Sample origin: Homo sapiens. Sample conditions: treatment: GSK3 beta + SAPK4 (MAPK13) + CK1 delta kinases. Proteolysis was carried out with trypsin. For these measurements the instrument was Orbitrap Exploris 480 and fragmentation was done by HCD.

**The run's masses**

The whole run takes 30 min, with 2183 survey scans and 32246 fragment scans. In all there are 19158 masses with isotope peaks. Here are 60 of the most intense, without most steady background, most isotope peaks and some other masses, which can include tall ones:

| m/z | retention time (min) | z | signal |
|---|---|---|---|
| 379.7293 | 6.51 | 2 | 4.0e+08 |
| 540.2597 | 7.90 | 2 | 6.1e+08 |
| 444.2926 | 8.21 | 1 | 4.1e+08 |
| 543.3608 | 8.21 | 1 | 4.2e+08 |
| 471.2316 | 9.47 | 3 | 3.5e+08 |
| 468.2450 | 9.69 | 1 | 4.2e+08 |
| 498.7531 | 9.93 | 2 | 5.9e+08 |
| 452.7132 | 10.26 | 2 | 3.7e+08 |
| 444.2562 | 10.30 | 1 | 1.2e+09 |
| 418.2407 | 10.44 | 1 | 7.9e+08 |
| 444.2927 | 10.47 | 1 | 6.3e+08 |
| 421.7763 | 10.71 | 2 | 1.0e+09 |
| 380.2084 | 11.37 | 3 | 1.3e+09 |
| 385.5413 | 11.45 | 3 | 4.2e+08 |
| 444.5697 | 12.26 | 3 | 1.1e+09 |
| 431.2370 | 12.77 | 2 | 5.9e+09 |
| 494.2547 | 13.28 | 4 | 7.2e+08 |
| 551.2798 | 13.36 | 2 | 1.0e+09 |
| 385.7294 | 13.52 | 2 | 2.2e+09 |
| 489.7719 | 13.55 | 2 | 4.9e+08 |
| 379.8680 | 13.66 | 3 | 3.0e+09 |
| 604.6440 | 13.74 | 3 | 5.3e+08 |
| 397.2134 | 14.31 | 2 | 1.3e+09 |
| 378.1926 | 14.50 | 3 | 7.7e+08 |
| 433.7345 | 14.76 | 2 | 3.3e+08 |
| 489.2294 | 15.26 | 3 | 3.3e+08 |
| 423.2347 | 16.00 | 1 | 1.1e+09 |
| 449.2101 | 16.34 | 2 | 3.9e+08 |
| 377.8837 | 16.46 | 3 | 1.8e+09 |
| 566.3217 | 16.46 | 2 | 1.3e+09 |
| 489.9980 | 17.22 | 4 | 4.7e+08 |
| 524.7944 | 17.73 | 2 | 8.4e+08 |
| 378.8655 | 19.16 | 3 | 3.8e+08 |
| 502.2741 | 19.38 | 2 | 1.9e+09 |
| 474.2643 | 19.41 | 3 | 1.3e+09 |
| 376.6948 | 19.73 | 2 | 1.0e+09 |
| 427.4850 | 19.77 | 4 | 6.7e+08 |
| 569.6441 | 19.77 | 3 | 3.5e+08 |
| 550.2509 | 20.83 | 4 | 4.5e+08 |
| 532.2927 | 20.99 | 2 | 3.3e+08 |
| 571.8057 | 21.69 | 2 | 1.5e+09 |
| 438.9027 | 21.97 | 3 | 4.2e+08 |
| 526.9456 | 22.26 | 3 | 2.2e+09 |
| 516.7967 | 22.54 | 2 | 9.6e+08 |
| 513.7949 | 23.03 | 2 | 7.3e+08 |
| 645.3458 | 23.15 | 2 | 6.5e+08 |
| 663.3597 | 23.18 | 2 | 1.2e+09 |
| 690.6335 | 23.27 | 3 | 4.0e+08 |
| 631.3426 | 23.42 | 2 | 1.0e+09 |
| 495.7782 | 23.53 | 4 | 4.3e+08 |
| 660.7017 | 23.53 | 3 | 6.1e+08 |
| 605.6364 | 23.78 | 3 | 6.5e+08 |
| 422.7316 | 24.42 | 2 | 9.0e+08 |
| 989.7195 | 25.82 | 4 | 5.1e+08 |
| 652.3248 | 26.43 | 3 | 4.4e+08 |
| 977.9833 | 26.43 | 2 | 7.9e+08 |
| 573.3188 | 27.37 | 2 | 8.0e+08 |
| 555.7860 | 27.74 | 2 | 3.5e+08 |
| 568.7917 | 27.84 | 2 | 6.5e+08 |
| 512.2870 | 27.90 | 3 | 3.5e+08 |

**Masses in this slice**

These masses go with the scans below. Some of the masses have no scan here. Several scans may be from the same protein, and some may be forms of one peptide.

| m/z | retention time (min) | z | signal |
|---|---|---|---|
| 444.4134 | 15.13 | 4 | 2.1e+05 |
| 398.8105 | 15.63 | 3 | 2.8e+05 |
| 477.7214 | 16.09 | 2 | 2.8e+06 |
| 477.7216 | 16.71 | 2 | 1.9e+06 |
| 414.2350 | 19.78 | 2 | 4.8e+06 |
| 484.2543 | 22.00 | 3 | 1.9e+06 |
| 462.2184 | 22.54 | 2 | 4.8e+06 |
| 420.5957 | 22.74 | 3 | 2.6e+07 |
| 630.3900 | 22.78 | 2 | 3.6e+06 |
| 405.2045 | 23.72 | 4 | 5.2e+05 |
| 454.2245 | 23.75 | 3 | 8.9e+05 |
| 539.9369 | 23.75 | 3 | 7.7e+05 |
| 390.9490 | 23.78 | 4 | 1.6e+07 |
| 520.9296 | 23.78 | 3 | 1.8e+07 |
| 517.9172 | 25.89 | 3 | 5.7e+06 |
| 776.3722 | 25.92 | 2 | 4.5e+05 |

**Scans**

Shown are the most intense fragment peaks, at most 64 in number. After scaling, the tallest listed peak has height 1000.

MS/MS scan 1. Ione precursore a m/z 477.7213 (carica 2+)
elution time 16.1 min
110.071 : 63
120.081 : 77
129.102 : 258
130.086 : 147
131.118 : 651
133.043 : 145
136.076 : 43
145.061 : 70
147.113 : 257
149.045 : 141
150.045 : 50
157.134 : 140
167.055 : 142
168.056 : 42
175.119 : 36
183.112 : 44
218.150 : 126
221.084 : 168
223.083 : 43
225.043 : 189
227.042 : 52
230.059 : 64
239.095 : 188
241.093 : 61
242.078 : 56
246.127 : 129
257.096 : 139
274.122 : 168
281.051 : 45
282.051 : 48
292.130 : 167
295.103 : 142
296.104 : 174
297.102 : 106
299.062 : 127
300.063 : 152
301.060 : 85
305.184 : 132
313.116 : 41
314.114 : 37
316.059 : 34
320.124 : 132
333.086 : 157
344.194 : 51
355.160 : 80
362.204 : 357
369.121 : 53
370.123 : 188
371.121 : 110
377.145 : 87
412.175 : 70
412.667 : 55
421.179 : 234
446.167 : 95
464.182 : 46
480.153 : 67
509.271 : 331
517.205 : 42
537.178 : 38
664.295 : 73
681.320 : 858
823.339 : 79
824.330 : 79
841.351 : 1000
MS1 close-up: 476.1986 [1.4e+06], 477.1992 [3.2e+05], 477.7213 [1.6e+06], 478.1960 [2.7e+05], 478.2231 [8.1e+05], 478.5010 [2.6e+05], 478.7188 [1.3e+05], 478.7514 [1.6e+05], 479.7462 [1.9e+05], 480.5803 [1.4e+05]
Peak assignments: {"147.113": "y1+", "218.150": "y2+", "305.184": "y3+", "362.204": "y4+", "509.271": "y5+", "681.320": "y6+", "841.351": "y7+", "421.179": "y7++", "274.122": "b2+", "446.167": "b3+", "129.102": "y1-H2O+", "130.086": "y1-NH3+", "344.194": "y4-H2O+", "664.295": "y6-NH3+", "823.339": "y7-H2O+", "824.330": "y7-NH3+", "412.175": "y7-H2O++", "412.667": "y7-NH3++", "246.127": "a2+", "145.061": "internal-GS", "292.130": "internal-FGS", "320.124": "internal-D(+57.02)F", "333.086": "internal-C(+57.02)D(+57.02)", "377.145": "internal-D(+57.02)FG", "480.153": "internal-C(+57.02)D(+57.02)F", "537.178": "internal-C(+57.02)D(+57.02)FG", "120.081": "F immonium", "133.043": "C(cam) immonium"}
Proposed peptides:
1. LC(+57.02)D(+57.02)FGSAK (0.90)

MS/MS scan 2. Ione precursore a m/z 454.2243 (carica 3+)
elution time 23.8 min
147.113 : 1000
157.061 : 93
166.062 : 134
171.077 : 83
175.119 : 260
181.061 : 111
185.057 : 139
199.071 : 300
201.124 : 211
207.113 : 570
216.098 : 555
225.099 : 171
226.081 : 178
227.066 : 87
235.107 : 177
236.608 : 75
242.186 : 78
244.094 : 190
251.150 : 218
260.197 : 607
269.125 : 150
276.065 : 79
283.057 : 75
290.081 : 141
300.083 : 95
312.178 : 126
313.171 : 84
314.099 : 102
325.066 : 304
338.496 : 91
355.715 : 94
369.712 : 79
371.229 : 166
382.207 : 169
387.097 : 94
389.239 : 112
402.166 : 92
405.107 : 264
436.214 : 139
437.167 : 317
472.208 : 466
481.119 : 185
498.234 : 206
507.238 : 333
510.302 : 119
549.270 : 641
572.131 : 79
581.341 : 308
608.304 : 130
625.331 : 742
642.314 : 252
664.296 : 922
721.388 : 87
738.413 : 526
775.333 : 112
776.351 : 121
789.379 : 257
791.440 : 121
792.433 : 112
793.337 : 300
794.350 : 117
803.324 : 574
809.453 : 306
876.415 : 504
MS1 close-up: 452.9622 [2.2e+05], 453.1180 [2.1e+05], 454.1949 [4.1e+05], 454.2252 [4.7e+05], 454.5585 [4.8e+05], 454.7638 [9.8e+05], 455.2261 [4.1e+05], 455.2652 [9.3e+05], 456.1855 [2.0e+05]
Peak assignments: {"175.119": "y1+", "312.178": "y2+", "472.208": "y3+", "236.608": "y3++", "642.314": "y5+", "789.379": "y6+", "876.415": "y7+", "507.238": "y8++", "338.496": "y8+++", "235.107": "b2+", "498.234": "y8-H2O++", "207.113": "a2+"}
Proposed peptides:
1. AYIHSFGIC(+57.02)HR (0.99)

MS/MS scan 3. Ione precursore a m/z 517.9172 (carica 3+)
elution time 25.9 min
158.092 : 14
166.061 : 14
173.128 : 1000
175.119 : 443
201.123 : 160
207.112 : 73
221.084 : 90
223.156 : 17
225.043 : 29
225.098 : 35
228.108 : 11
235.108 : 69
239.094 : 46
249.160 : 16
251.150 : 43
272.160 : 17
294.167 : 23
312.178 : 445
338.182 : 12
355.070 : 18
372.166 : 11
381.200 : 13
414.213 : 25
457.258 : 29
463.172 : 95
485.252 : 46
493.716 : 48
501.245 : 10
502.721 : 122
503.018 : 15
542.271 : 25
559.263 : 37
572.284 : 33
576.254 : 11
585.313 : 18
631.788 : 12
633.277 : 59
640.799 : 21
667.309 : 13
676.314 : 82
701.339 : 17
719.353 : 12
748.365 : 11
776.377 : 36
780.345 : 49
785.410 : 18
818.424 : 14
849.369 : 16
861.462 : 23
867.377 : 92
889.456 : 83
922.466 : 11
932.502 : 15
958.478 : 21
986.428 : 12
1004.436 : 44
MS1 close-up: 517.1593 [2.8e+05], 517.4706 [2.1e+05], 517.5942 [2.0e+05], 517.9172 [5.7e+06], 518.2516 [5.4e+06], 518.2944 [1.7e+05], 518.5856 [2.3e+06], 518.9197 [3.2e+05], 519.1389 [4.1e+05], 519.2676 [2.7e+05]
Peak assignments: {"175.119": "y1+", "312.178": "y2+", "463.172": "y3+", "576.254": "y4+", "633.277": "y5+", "780.345": "y6+", "867.377": "y7+", "1004.436": "y8+", "502.721": "y8++", "559.263": "y9++", "640.799": "y10++", "676.314": "y11++", "201.123": "b2+", "272.160": "b3+", "158.092": "y1-NH3+", "294.167": "y2-H2O+", "849.369": "y7-H2O+", "986.428": "y8-H2O+", "493.716": "y8-H2O++", "631.788": "y10-H2O++", "667.309": "y11-H2O++", "958.478": "b9-H2O+", "173.128": "a2+", "776.377": "precursor++", "207.112": "internal-AY-CO", "223.156": "internal-IH-CO", "225.098": "internal-HS", "235.108": "internal-AY", "251.150": "internal-IH", "338.182": "internal-IHS", "372.166": "internal-HSF", "414.213": "internal-YIH", "485.252": "internal-AYIH", "501.245": "internal-YIHS"}
Proposed peptides:
1. SLAYIHSFGIC(+47.98)HR (0.90)

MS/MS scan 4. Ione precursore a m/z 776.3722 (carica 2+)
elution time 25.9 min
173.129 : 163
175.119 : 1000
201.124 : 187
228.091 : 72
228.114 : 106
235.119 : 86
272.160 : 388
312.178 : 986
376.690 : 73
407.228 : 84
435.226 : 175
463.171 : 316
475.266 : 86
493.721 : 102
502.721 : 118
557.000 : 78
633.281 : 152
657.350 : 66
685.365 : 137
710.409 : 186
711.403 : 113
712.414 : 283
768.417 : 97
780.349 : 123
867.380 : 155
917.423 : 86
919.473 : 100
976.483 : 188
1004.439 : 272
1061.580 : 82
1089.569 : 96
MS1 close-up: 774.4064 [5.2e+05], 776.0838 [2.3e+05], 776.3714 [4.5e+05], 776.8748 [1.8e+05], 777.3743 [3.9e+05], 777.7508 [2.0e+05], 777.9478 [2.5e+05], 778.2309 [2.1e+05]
The same neutral mass as scan 3, at another charge and at about the same time. Recurring here: scan 3's y1+, y2+, y3+, y5+, y6+, y7+, y8+ and y8++.
Peak assignments: {"175.119": "y1+", "312.178": "y2+", "463.171": "y3+", "633.281": "y5+", "780.349": "y6+", "867.380": "y7+", "1004.439": "y8+", "502.721": "y8++", "201.124": "b2+", "272.160": "b3+", "435.226": "b4+", "685.365": "b6+", "919.473": "b8+", "976.483": "b9+", "1089.569": "b10+", "493.721": "y8-H2O++", "173.129": "a2+", "407.228": "a4+", "1061.580": "a10+"}
Proposed peptides:
1. SLAYIHSFGIC(+47.98)HR (0.90)

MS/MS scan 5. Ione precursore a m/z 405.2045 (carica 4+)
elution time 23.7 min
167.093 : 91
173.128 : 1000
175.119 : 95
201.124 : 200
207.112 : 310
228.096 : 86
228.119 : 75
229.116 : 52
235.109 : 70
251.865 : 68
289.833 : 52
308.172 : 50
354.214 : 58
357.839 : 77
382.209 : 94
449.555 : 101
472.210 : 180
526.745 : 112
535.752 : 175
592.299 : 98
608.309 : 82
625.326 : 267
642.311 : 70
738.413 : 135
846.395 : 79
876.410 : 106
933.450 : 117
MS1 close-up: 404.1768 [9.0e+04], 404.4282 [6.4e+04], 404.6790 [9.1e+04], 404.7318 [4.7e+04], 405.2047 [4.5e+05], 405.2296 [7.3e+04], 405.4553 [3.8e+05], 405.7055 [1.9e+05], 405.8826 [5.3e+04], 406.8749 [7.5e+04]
Against scan 4, the neutral mass is about 66.06 Da heavier. The peaks in common include that scan's b2+ and y1+. Moved by the same mass, divided by the ion's charge: that scan's y8++ to 535.752.
Peak assignments: {"175.119": "y1+", "472.210": "y3+", "642.311": "y5+", "876.410": "y7+", "535.752": "y8++", "592.299": "y9++", "449.555": "y10+++", "201.124": "b2+", "228.096": "y3-NH3++", "526.745": "y8-H2O++", "173.128": "a2+", "207.112": "internal-AY-CO", "235.109": "internal-AY", "308.172": "internal-IH(+57.02)"}
Proposed peptides:
1. SLAYIH(+57.02)SFGIC(+57.02)HR (0.70)
2. other (0.30)

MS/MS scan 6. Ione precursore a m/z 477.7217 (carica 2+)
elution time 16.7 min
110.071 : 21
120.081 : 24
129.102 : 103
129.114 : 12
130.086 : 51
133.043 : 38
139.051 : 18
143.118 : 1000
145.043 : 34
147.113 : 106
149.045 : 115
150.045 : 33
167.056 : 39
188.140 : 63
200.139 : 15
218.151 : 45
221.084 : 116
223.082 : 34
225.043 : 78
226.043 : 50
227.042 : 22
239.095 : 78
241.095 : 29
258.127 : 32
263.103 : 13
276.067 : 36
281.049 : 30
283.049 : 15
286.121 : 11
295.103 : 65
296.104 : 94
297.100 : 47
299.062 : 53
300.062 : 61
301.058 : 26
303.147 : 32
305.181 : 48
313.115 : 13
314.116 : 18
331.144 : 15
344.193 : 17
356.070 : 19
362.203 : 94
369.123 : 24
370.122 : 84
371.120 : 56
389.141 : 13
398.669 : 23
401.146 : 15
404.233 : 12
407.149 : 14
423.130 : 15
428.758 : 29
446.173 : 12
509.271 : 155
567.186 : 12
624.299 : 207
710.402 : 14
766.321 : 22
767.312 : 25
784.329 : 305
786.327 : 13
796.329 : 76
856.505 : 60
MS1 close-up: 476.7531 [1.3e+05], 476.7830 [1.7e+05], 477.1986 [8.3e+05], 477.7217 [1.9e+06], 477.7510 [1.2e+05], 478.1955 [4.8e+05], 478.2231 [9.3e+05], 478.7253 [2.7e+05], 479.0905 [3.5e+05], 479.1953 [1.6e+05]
The same precursor as scan 1. A modification may sit on another residue here, which would move the fragments between the two sites. The peaks in common include scan 1's b3+, y1+, y2+, y3+, y4+ and y5+.
Peak assignments: {"147.113": "y1+", "218.151": "y2+", "305.181": "y3+", "362.203": "y4+", "509.271": "y5+", "624.299": "y6+", "784.329": "y7+", "331.144": "b2+", "446.173": "b3+", "129.102": "y1-H2O+", "130.086": "y1-NH3+", "200.139": "y2-H2O+", "344.193": "y4-H2O+", "766.321": "y7-H2O+", "143.118": "a1+", "303.147": "a2+", "263.103": "internal-DF", "276.067": "internal-C(+57.02)D", "423.130": "internal-C(+57.02)DF", "120.081": "F immonium", "133.043": "C(cam) immonium"}
Proposed peptides:
1. (+57.02)-LC(+57.02)DFGSAK (0.85)
2. other (0.15)

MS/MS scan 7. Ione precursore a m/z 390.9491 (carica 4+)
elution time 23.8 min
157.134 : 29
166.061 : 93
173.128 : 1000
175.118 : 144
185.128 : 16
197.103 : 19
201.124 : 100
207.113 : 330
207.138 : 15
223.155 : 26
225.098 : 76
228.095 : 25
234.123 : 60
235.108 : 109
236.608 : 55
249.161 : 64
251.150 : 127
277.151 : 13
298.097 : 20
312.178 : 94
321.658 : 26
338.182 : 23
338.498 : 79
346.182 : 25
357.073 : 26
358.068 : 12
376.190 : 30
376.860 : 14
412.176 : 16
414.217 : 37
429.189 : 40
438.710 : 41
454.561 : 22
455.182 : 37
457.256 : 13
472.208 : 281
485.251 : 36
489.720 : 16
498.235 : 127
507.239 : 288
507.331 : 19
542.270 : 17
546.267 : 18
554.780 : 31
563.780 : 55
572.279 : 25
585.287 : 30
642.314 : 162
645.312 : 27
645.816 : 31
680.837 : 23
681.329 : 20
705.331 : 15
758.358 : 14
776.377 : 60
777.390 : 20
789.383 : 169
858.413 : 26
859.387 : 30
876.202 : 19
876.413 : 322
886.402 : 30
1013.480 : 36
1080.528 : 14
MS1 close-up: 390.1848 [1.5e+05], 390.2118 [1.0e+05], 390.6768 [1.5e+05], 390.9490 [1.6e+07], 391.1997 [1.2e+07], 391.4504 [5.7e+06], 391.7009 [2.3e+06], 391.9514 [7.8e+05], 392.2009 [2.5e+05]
Against scan 4, the neutral mass is about 9.04 Da heavier. The peaks in common include that scan's b2+, y1+ and y2+. Moved by the same mass: scan 4's y3+ to 472.208, y5+ to 642.314, y6+ to 789.383, y7+ to 876.413, y8+ to 1013.480.
Peak assignments: {"175.118": "y1+", "312.178": "y2+", "472.208": "y3+", "236.608": "y3++", "585.287": "y4+", "642.314": "y5+", "321.658": "y5++", "789.383": "y6+", "876.413": "y7+", "438.710": "y7++", "1013.480": "y8+", "507.239": "y8++", "338.498": "y8+++", "563.780": "y9++", "376.190": "y9+++", "645.312": "y10++", "680.837": "y11++", "201.124": "b2+", "455.182": "y3-NH3+", "228.095": "y3-NH3++", "859.387": "y7-NH3+", "498.235": "y8-H2O++", "554.780": "y9-H2O++", "173.128": "a2+", "157.134": "internal-LA-CO", "185.128": "internal-LA", "197.103": "internal-HS-CO", "207.113": "internal-AY-CO", "223.155": "internal-IH-CO", "225.098": "internal-HS", "235.108": "internal-AY", "251.150": "internal-IH", "298.097": "internal-C(+57.02)H", "338.182": "internal-IHS", "429.189": "internal-HSFG", "485.251": "internal-AYIH", "645.816": "y10++ isotope"}
Proposed peptides:
1. SLAYIHSFGIC(+57.02)HR (0.99)

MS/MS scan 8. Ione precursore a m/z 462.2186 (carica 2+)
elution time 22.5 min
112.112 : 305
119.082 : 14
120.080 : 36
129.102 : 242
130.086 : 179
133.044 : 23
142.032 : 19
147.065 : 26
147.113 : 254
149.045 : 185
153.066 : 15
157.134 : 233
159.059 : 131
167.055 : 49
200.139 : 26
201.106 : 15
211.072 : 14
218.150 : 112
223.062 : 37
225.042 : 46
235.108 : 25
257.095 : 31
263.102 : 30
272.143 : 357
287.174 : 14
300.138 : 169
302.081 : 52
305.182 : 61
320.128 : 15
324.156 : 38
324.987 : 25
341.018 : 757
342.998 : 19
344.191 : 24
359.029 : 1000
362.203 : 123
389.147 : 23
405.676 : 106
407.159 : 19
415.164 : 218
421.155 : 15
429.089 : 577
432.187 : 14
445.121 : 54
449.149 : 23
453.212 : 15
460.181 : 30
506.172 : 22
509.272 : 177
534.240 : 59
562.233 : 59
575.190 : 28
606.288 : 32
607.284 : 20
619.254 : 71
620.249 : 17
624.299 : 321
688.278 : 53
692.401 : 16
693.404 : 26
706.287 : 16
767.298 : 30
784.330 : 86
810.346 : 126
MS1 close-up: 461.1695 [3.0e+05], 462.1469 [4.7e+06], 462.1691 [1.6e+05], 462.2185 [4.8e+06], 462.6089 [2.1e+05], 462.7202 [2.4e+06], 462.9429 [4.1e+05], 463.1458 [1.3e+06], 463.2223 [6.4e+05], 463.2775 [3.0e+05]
Relative to scan 1, the neutral mass is about 31.01 Da lighter. The peaks in common include scan 1's y1+, y2+, y3+, y4+ and y5+. Moved by the same mass: that scan's b3+ to 415.164.
Peak assignments: {"147.113": "y1+", "218.150": "y2+", "305.182": "y3+", "362.203": "y4+", "509.272": "y5+", "624.299": "y6+", "784.330": "y7+", "300.138": "b2+", "415.164": "b3+", "562.233": "b4+", "619.254": "b5+", "706.287": "b6+", "129.102": "y1-H2O+", "130.086": "y1-NH3+", "200.139": "y2-H2O+", "287.174": "y3-H2O+", "344.191": "y4-H2O+", "606.288": "y6-H2O+", "767.298": "y7-NH3+", "688.278": "b6-H2O+", "112.112": "a1+", "272.143": "a2+", "534.240": "a4+", "453.212": "precursor-H2O++", "407.159": "internal-DFGS", "120.080": "F immonium", "133.044": "C(cam) immonium"}
Proposed peptides:
1. (+26.02)-LC(+57.02)DFGSAK (0.90)

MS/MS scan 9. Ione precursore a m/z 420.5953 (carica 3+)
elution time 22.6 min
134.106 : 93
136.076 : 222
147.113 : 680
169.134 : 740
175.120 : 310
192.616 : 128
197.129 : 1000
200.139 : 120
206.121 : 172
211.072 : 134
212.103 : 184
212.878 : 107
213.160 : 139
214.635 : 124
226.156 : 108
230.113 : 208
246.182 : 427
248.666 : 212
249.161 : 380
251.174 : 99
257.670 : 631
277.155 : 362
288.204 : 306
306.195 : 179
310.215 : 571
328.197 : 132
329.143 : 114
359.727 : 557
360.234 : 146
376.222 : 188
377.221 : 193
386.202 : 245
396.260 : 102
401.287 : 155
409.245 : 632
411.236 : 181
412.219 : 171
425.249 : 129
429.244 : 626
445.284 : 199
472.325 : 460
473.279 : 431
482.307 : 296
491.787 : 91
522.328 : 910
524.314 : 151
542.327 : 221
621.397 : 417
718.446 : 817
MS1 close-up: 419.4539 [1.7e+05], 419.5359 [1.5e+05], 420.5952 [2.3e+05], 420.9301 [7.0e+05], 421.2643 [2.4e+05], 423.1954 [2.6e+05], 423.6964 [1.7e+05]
Peak assignments: {"147.113": "y1+", "246.182": "y2+", "409.245": "y3+", "522.328": "y4+", "621.397": "y5+", "718.446": "y6+", "359.727": "y6++", "200.139": "b2+", "328.197": "b3+", "429.244": "b4+", "542.327": "b5+", "411.236": "b4-H2O+", "412.219": "b4-NH3+", "206.121": "b4-H2O++", "524.314": "b5-H2O+", "169.134": "internal-PV-CO", "197.129": "internal-PV", "212.103": "internal-QT-H2O", "213.160": "internal-VI", "230.113": "internal-QT", "249.161": "internal-IY-CO", "277.155": "internal-IY", "376.222": "internal-VIY", "473.279": "internal-PVIY", "136.076": "Y immonium"}
Proposed peptides:
1. AKQTLPVIYVK (0.99)

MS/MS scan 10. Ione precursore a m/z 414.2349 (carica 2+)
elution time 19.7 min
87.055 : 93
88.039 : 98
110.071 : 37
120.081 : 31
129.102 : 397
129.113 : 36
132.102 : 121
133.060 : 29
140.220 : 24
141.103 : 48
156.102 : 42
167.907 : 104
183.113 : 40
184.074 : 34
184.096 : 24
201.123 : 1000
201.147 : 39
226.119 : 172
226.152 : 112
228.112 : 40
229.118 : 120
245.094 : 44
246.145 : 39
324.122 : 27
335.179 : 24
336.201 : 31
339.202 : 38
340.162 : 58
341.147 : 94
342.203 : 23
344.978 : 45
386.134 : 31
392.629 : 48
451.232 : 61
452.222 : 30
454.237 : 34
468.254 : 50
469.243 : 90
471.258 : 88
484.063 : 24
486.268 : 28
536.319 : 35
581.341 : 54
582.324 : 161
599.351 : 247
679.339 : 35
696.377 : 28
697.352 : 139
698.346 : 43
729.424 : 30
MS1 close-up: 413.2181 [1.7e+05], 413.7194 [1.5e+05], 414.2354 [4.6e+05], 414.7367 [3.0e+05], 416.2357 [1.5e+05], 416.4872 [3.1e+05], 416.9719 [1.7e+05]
Peak assignments: {"132.102": "y1+", "246.145": "y2+", "471.258": "y4+", "599.351": "y5+", "229.118": "b2+", "582.324": "b5+", "339.202": "b3-H2O+", "679.339": "b6-NH3+", "88.039": "a1+", "201.123": "a2+", "226.119": "internal-PQ", "340.162": "internal-PQN", "468.254": "internal-KPQN", "87.055": "N immonium"}
Proposed peptides:
1. DIKPQNL (0.90)

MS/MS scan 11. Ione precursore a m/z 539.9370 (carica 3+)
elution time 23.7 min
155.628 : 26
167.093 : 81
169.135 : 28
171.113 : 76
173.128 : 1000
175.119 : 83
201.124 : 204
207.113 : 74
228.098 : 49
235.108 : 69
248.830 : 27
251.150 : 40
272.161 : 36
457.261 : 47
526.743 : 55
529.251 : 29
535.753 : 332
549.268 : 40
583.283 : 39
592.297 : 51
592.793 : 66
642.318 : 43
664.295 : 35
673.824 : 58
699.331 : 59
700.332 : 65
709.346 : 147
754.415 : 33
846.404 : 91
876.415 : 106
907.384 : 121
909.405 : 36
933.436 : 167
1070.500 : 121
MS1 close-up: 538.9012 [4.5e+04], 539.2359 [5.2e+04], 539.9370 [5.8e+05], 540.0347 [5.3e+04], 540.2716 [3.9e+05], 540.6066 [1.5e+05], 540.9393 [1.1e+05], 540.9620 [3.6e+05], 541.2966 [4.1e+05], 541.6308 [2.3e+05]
Relative to scan 7, this peptide measures about 57.02 Da heavier. The peaks in common include that scan's b2+ and y1+. Shifted by that mass: scan 7's y4+ to 642.318, y5+ to 699.331, y6+ to 846.404, y7+ to 933.436, y8+ to 1070.500.
Peak assignments: {"175.119": "y1+", "642.318": "y4+", "699.331": "y5+", "846.404": "y6+", "933.436": "y7+", "1070.500": "y8+", "535.753": "y8++", "592.297": "y9++", "673.824": "y10++", "709.346": "y11++", "201.124": "b2+", "272.161": "b3+", "526.743": "y8-H2O++", "583.283": "y9-H2O++", "700.332": "y11-H2O++", "173.128": "a2+", "171.113": "internal-GI", "207.113": "internal-AY-CO", "235.108": "internal-AY", "251.150": "internal-IH", "592.793": "y9++ isotope"}
Proposed peptides:
1. SLAYIHSFGIC(+57.02)H(+57.02)R (0.70)
2. other (0.30)

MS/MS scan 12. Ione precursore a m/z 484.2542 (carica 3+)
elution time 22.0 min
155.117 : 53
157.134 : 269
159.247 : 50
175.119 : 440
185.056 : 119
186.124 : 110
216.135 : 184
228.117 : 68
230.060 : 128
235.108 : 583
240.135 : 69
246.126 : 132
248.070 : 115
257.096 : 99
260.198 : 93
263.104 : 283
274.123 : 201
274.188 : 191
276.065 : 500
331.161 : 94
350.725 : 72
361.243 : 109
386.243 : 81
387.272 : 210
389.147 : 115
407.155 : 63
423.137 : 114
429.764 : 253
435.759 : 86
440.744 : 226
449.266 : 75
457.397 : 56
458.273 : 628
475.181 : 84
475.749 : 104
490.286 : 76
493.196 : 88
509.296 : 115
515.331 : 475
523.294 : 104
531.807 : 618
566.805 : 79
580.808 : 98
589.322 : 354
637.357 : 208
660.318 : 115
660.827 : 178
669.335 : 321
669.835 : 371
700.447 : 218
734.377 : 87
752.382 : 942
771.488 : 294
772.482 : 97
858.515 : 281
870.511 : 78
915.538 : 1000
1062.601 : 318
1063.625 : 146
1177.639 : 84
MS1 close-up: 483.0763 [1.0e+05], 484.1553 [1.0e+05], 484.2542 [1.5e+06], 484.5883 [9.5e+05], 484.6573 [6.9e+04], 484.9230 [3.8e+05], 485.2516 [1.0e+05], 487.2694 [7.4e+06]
Compared with scan 1, this peptide measures about 496.31 Da heavier. Shared peaks include scan 1's b2+. Moved by the same mass, divided by the ion's charge: that scan's y4+ to 858.515 (y7+ here), y6+ to 1177.639 (y10+ here), y7++ to 669.335 (y11++ here).
Peak assignments: {"175.119": "y1+", "274.188": "y2+", "387.272": "y3+", "515.331": "y4+", "700.447": "y5+", "350.725": "y5++", "771.488": "y6+", "386.243": "y6++", "858.515": "y7+", "429.764": "y7++", "915.538": "y8+", "458.273": "y8++", "1062.601": "y9+", "531.807": "y9++", "1177.639": "y10+", "589.322": "y10++", "669.335": "y11++", "274.123": "b2+", "389.147": "b3+", "449.266": "y8-H2O++", "523.294": "y9-NH3++", "580.808": "y10-NH3++", "660.827": "y11-NH3++", "246.126": "a2+", "235.108": "internal-DF-CO", "248.070": "internal-C(+57.02)D-CO", "263.104": "internal-DF", "276.065": "internal-C(+57.02)D", "407.155": "internal-DFGS", "423.137": "internal-C(+57.02)DF", "669.835": "y11++ isotope"}
Proposed peptides:
1. LC(+57.02)DFGSAK(+57.02)QLVR (0.90)

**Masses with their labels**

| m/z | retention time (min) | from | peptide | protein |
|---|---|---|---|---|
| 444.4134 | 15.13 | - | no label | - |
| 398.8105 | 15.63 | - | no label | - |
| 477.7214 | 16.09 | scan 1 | LC(+57.02)D(+57.02)FGSAK | GSK3B (or a close relative) |
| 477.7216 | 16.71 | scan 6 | (+57.02)-LC(+57.02)DFGSAK | GSK3B (or a close relative) |
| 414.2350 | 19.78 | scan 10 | DIKPQNL | GSK3B (or a close relative) |
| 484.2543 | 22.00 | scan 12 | LC(+57.02)DFGSAK(+57.02)QLVR | GSK3B (or a close relative) |
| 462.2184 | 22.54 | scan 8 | (+26.02)-LC(+57.02)DFGSAK | GSK3B (or a close relative) |
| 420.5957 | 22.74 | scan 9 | AKQTLPVIYVK | GSK3B |
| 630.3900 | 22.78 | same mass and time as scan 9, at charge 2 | AKQTLPVIYVK | GSK3B |
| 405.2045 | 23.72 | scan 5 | SLAYIH(+57.02)SFGIC(+57.02)HR (uncertain) | GSK3B, if the peptide is right |
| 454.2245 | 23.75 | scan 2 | AYIHSFGIC(+57.02)HR | GSK3B |
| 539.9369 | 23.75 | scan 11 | SLAYIHSFGIC(+57.02)H(+57.02)R (uncertain) | GSK3B, if the peptide is right |
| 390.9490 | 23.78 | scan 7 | SLAYIHSFGIC(+57.02)HR | GSK3B |
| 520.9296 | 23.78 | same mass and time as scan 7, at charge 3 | SLAYIHSFGIC(+57.02)HR | GSK3B |
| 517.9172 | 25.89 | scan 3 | SLAYIHSFGIC(+47.98)HR | GSK3B |
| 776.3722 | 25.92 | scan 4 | SLAYIHSFGIC(+47.98)HR | GSK3B |

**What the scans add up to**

- Scans 1, 2, 3, 4, 6, 7, 8, 9, 10 and 12: 6 peptides of Glycogen synthase kinase-3 beta (GSK3B, P49841). These scans cover residues 149-159, 168-187 and 198-209 of its 420 residues. 3 of the peptides could also come from a close relative. Scans 5 and 11 may belong here too.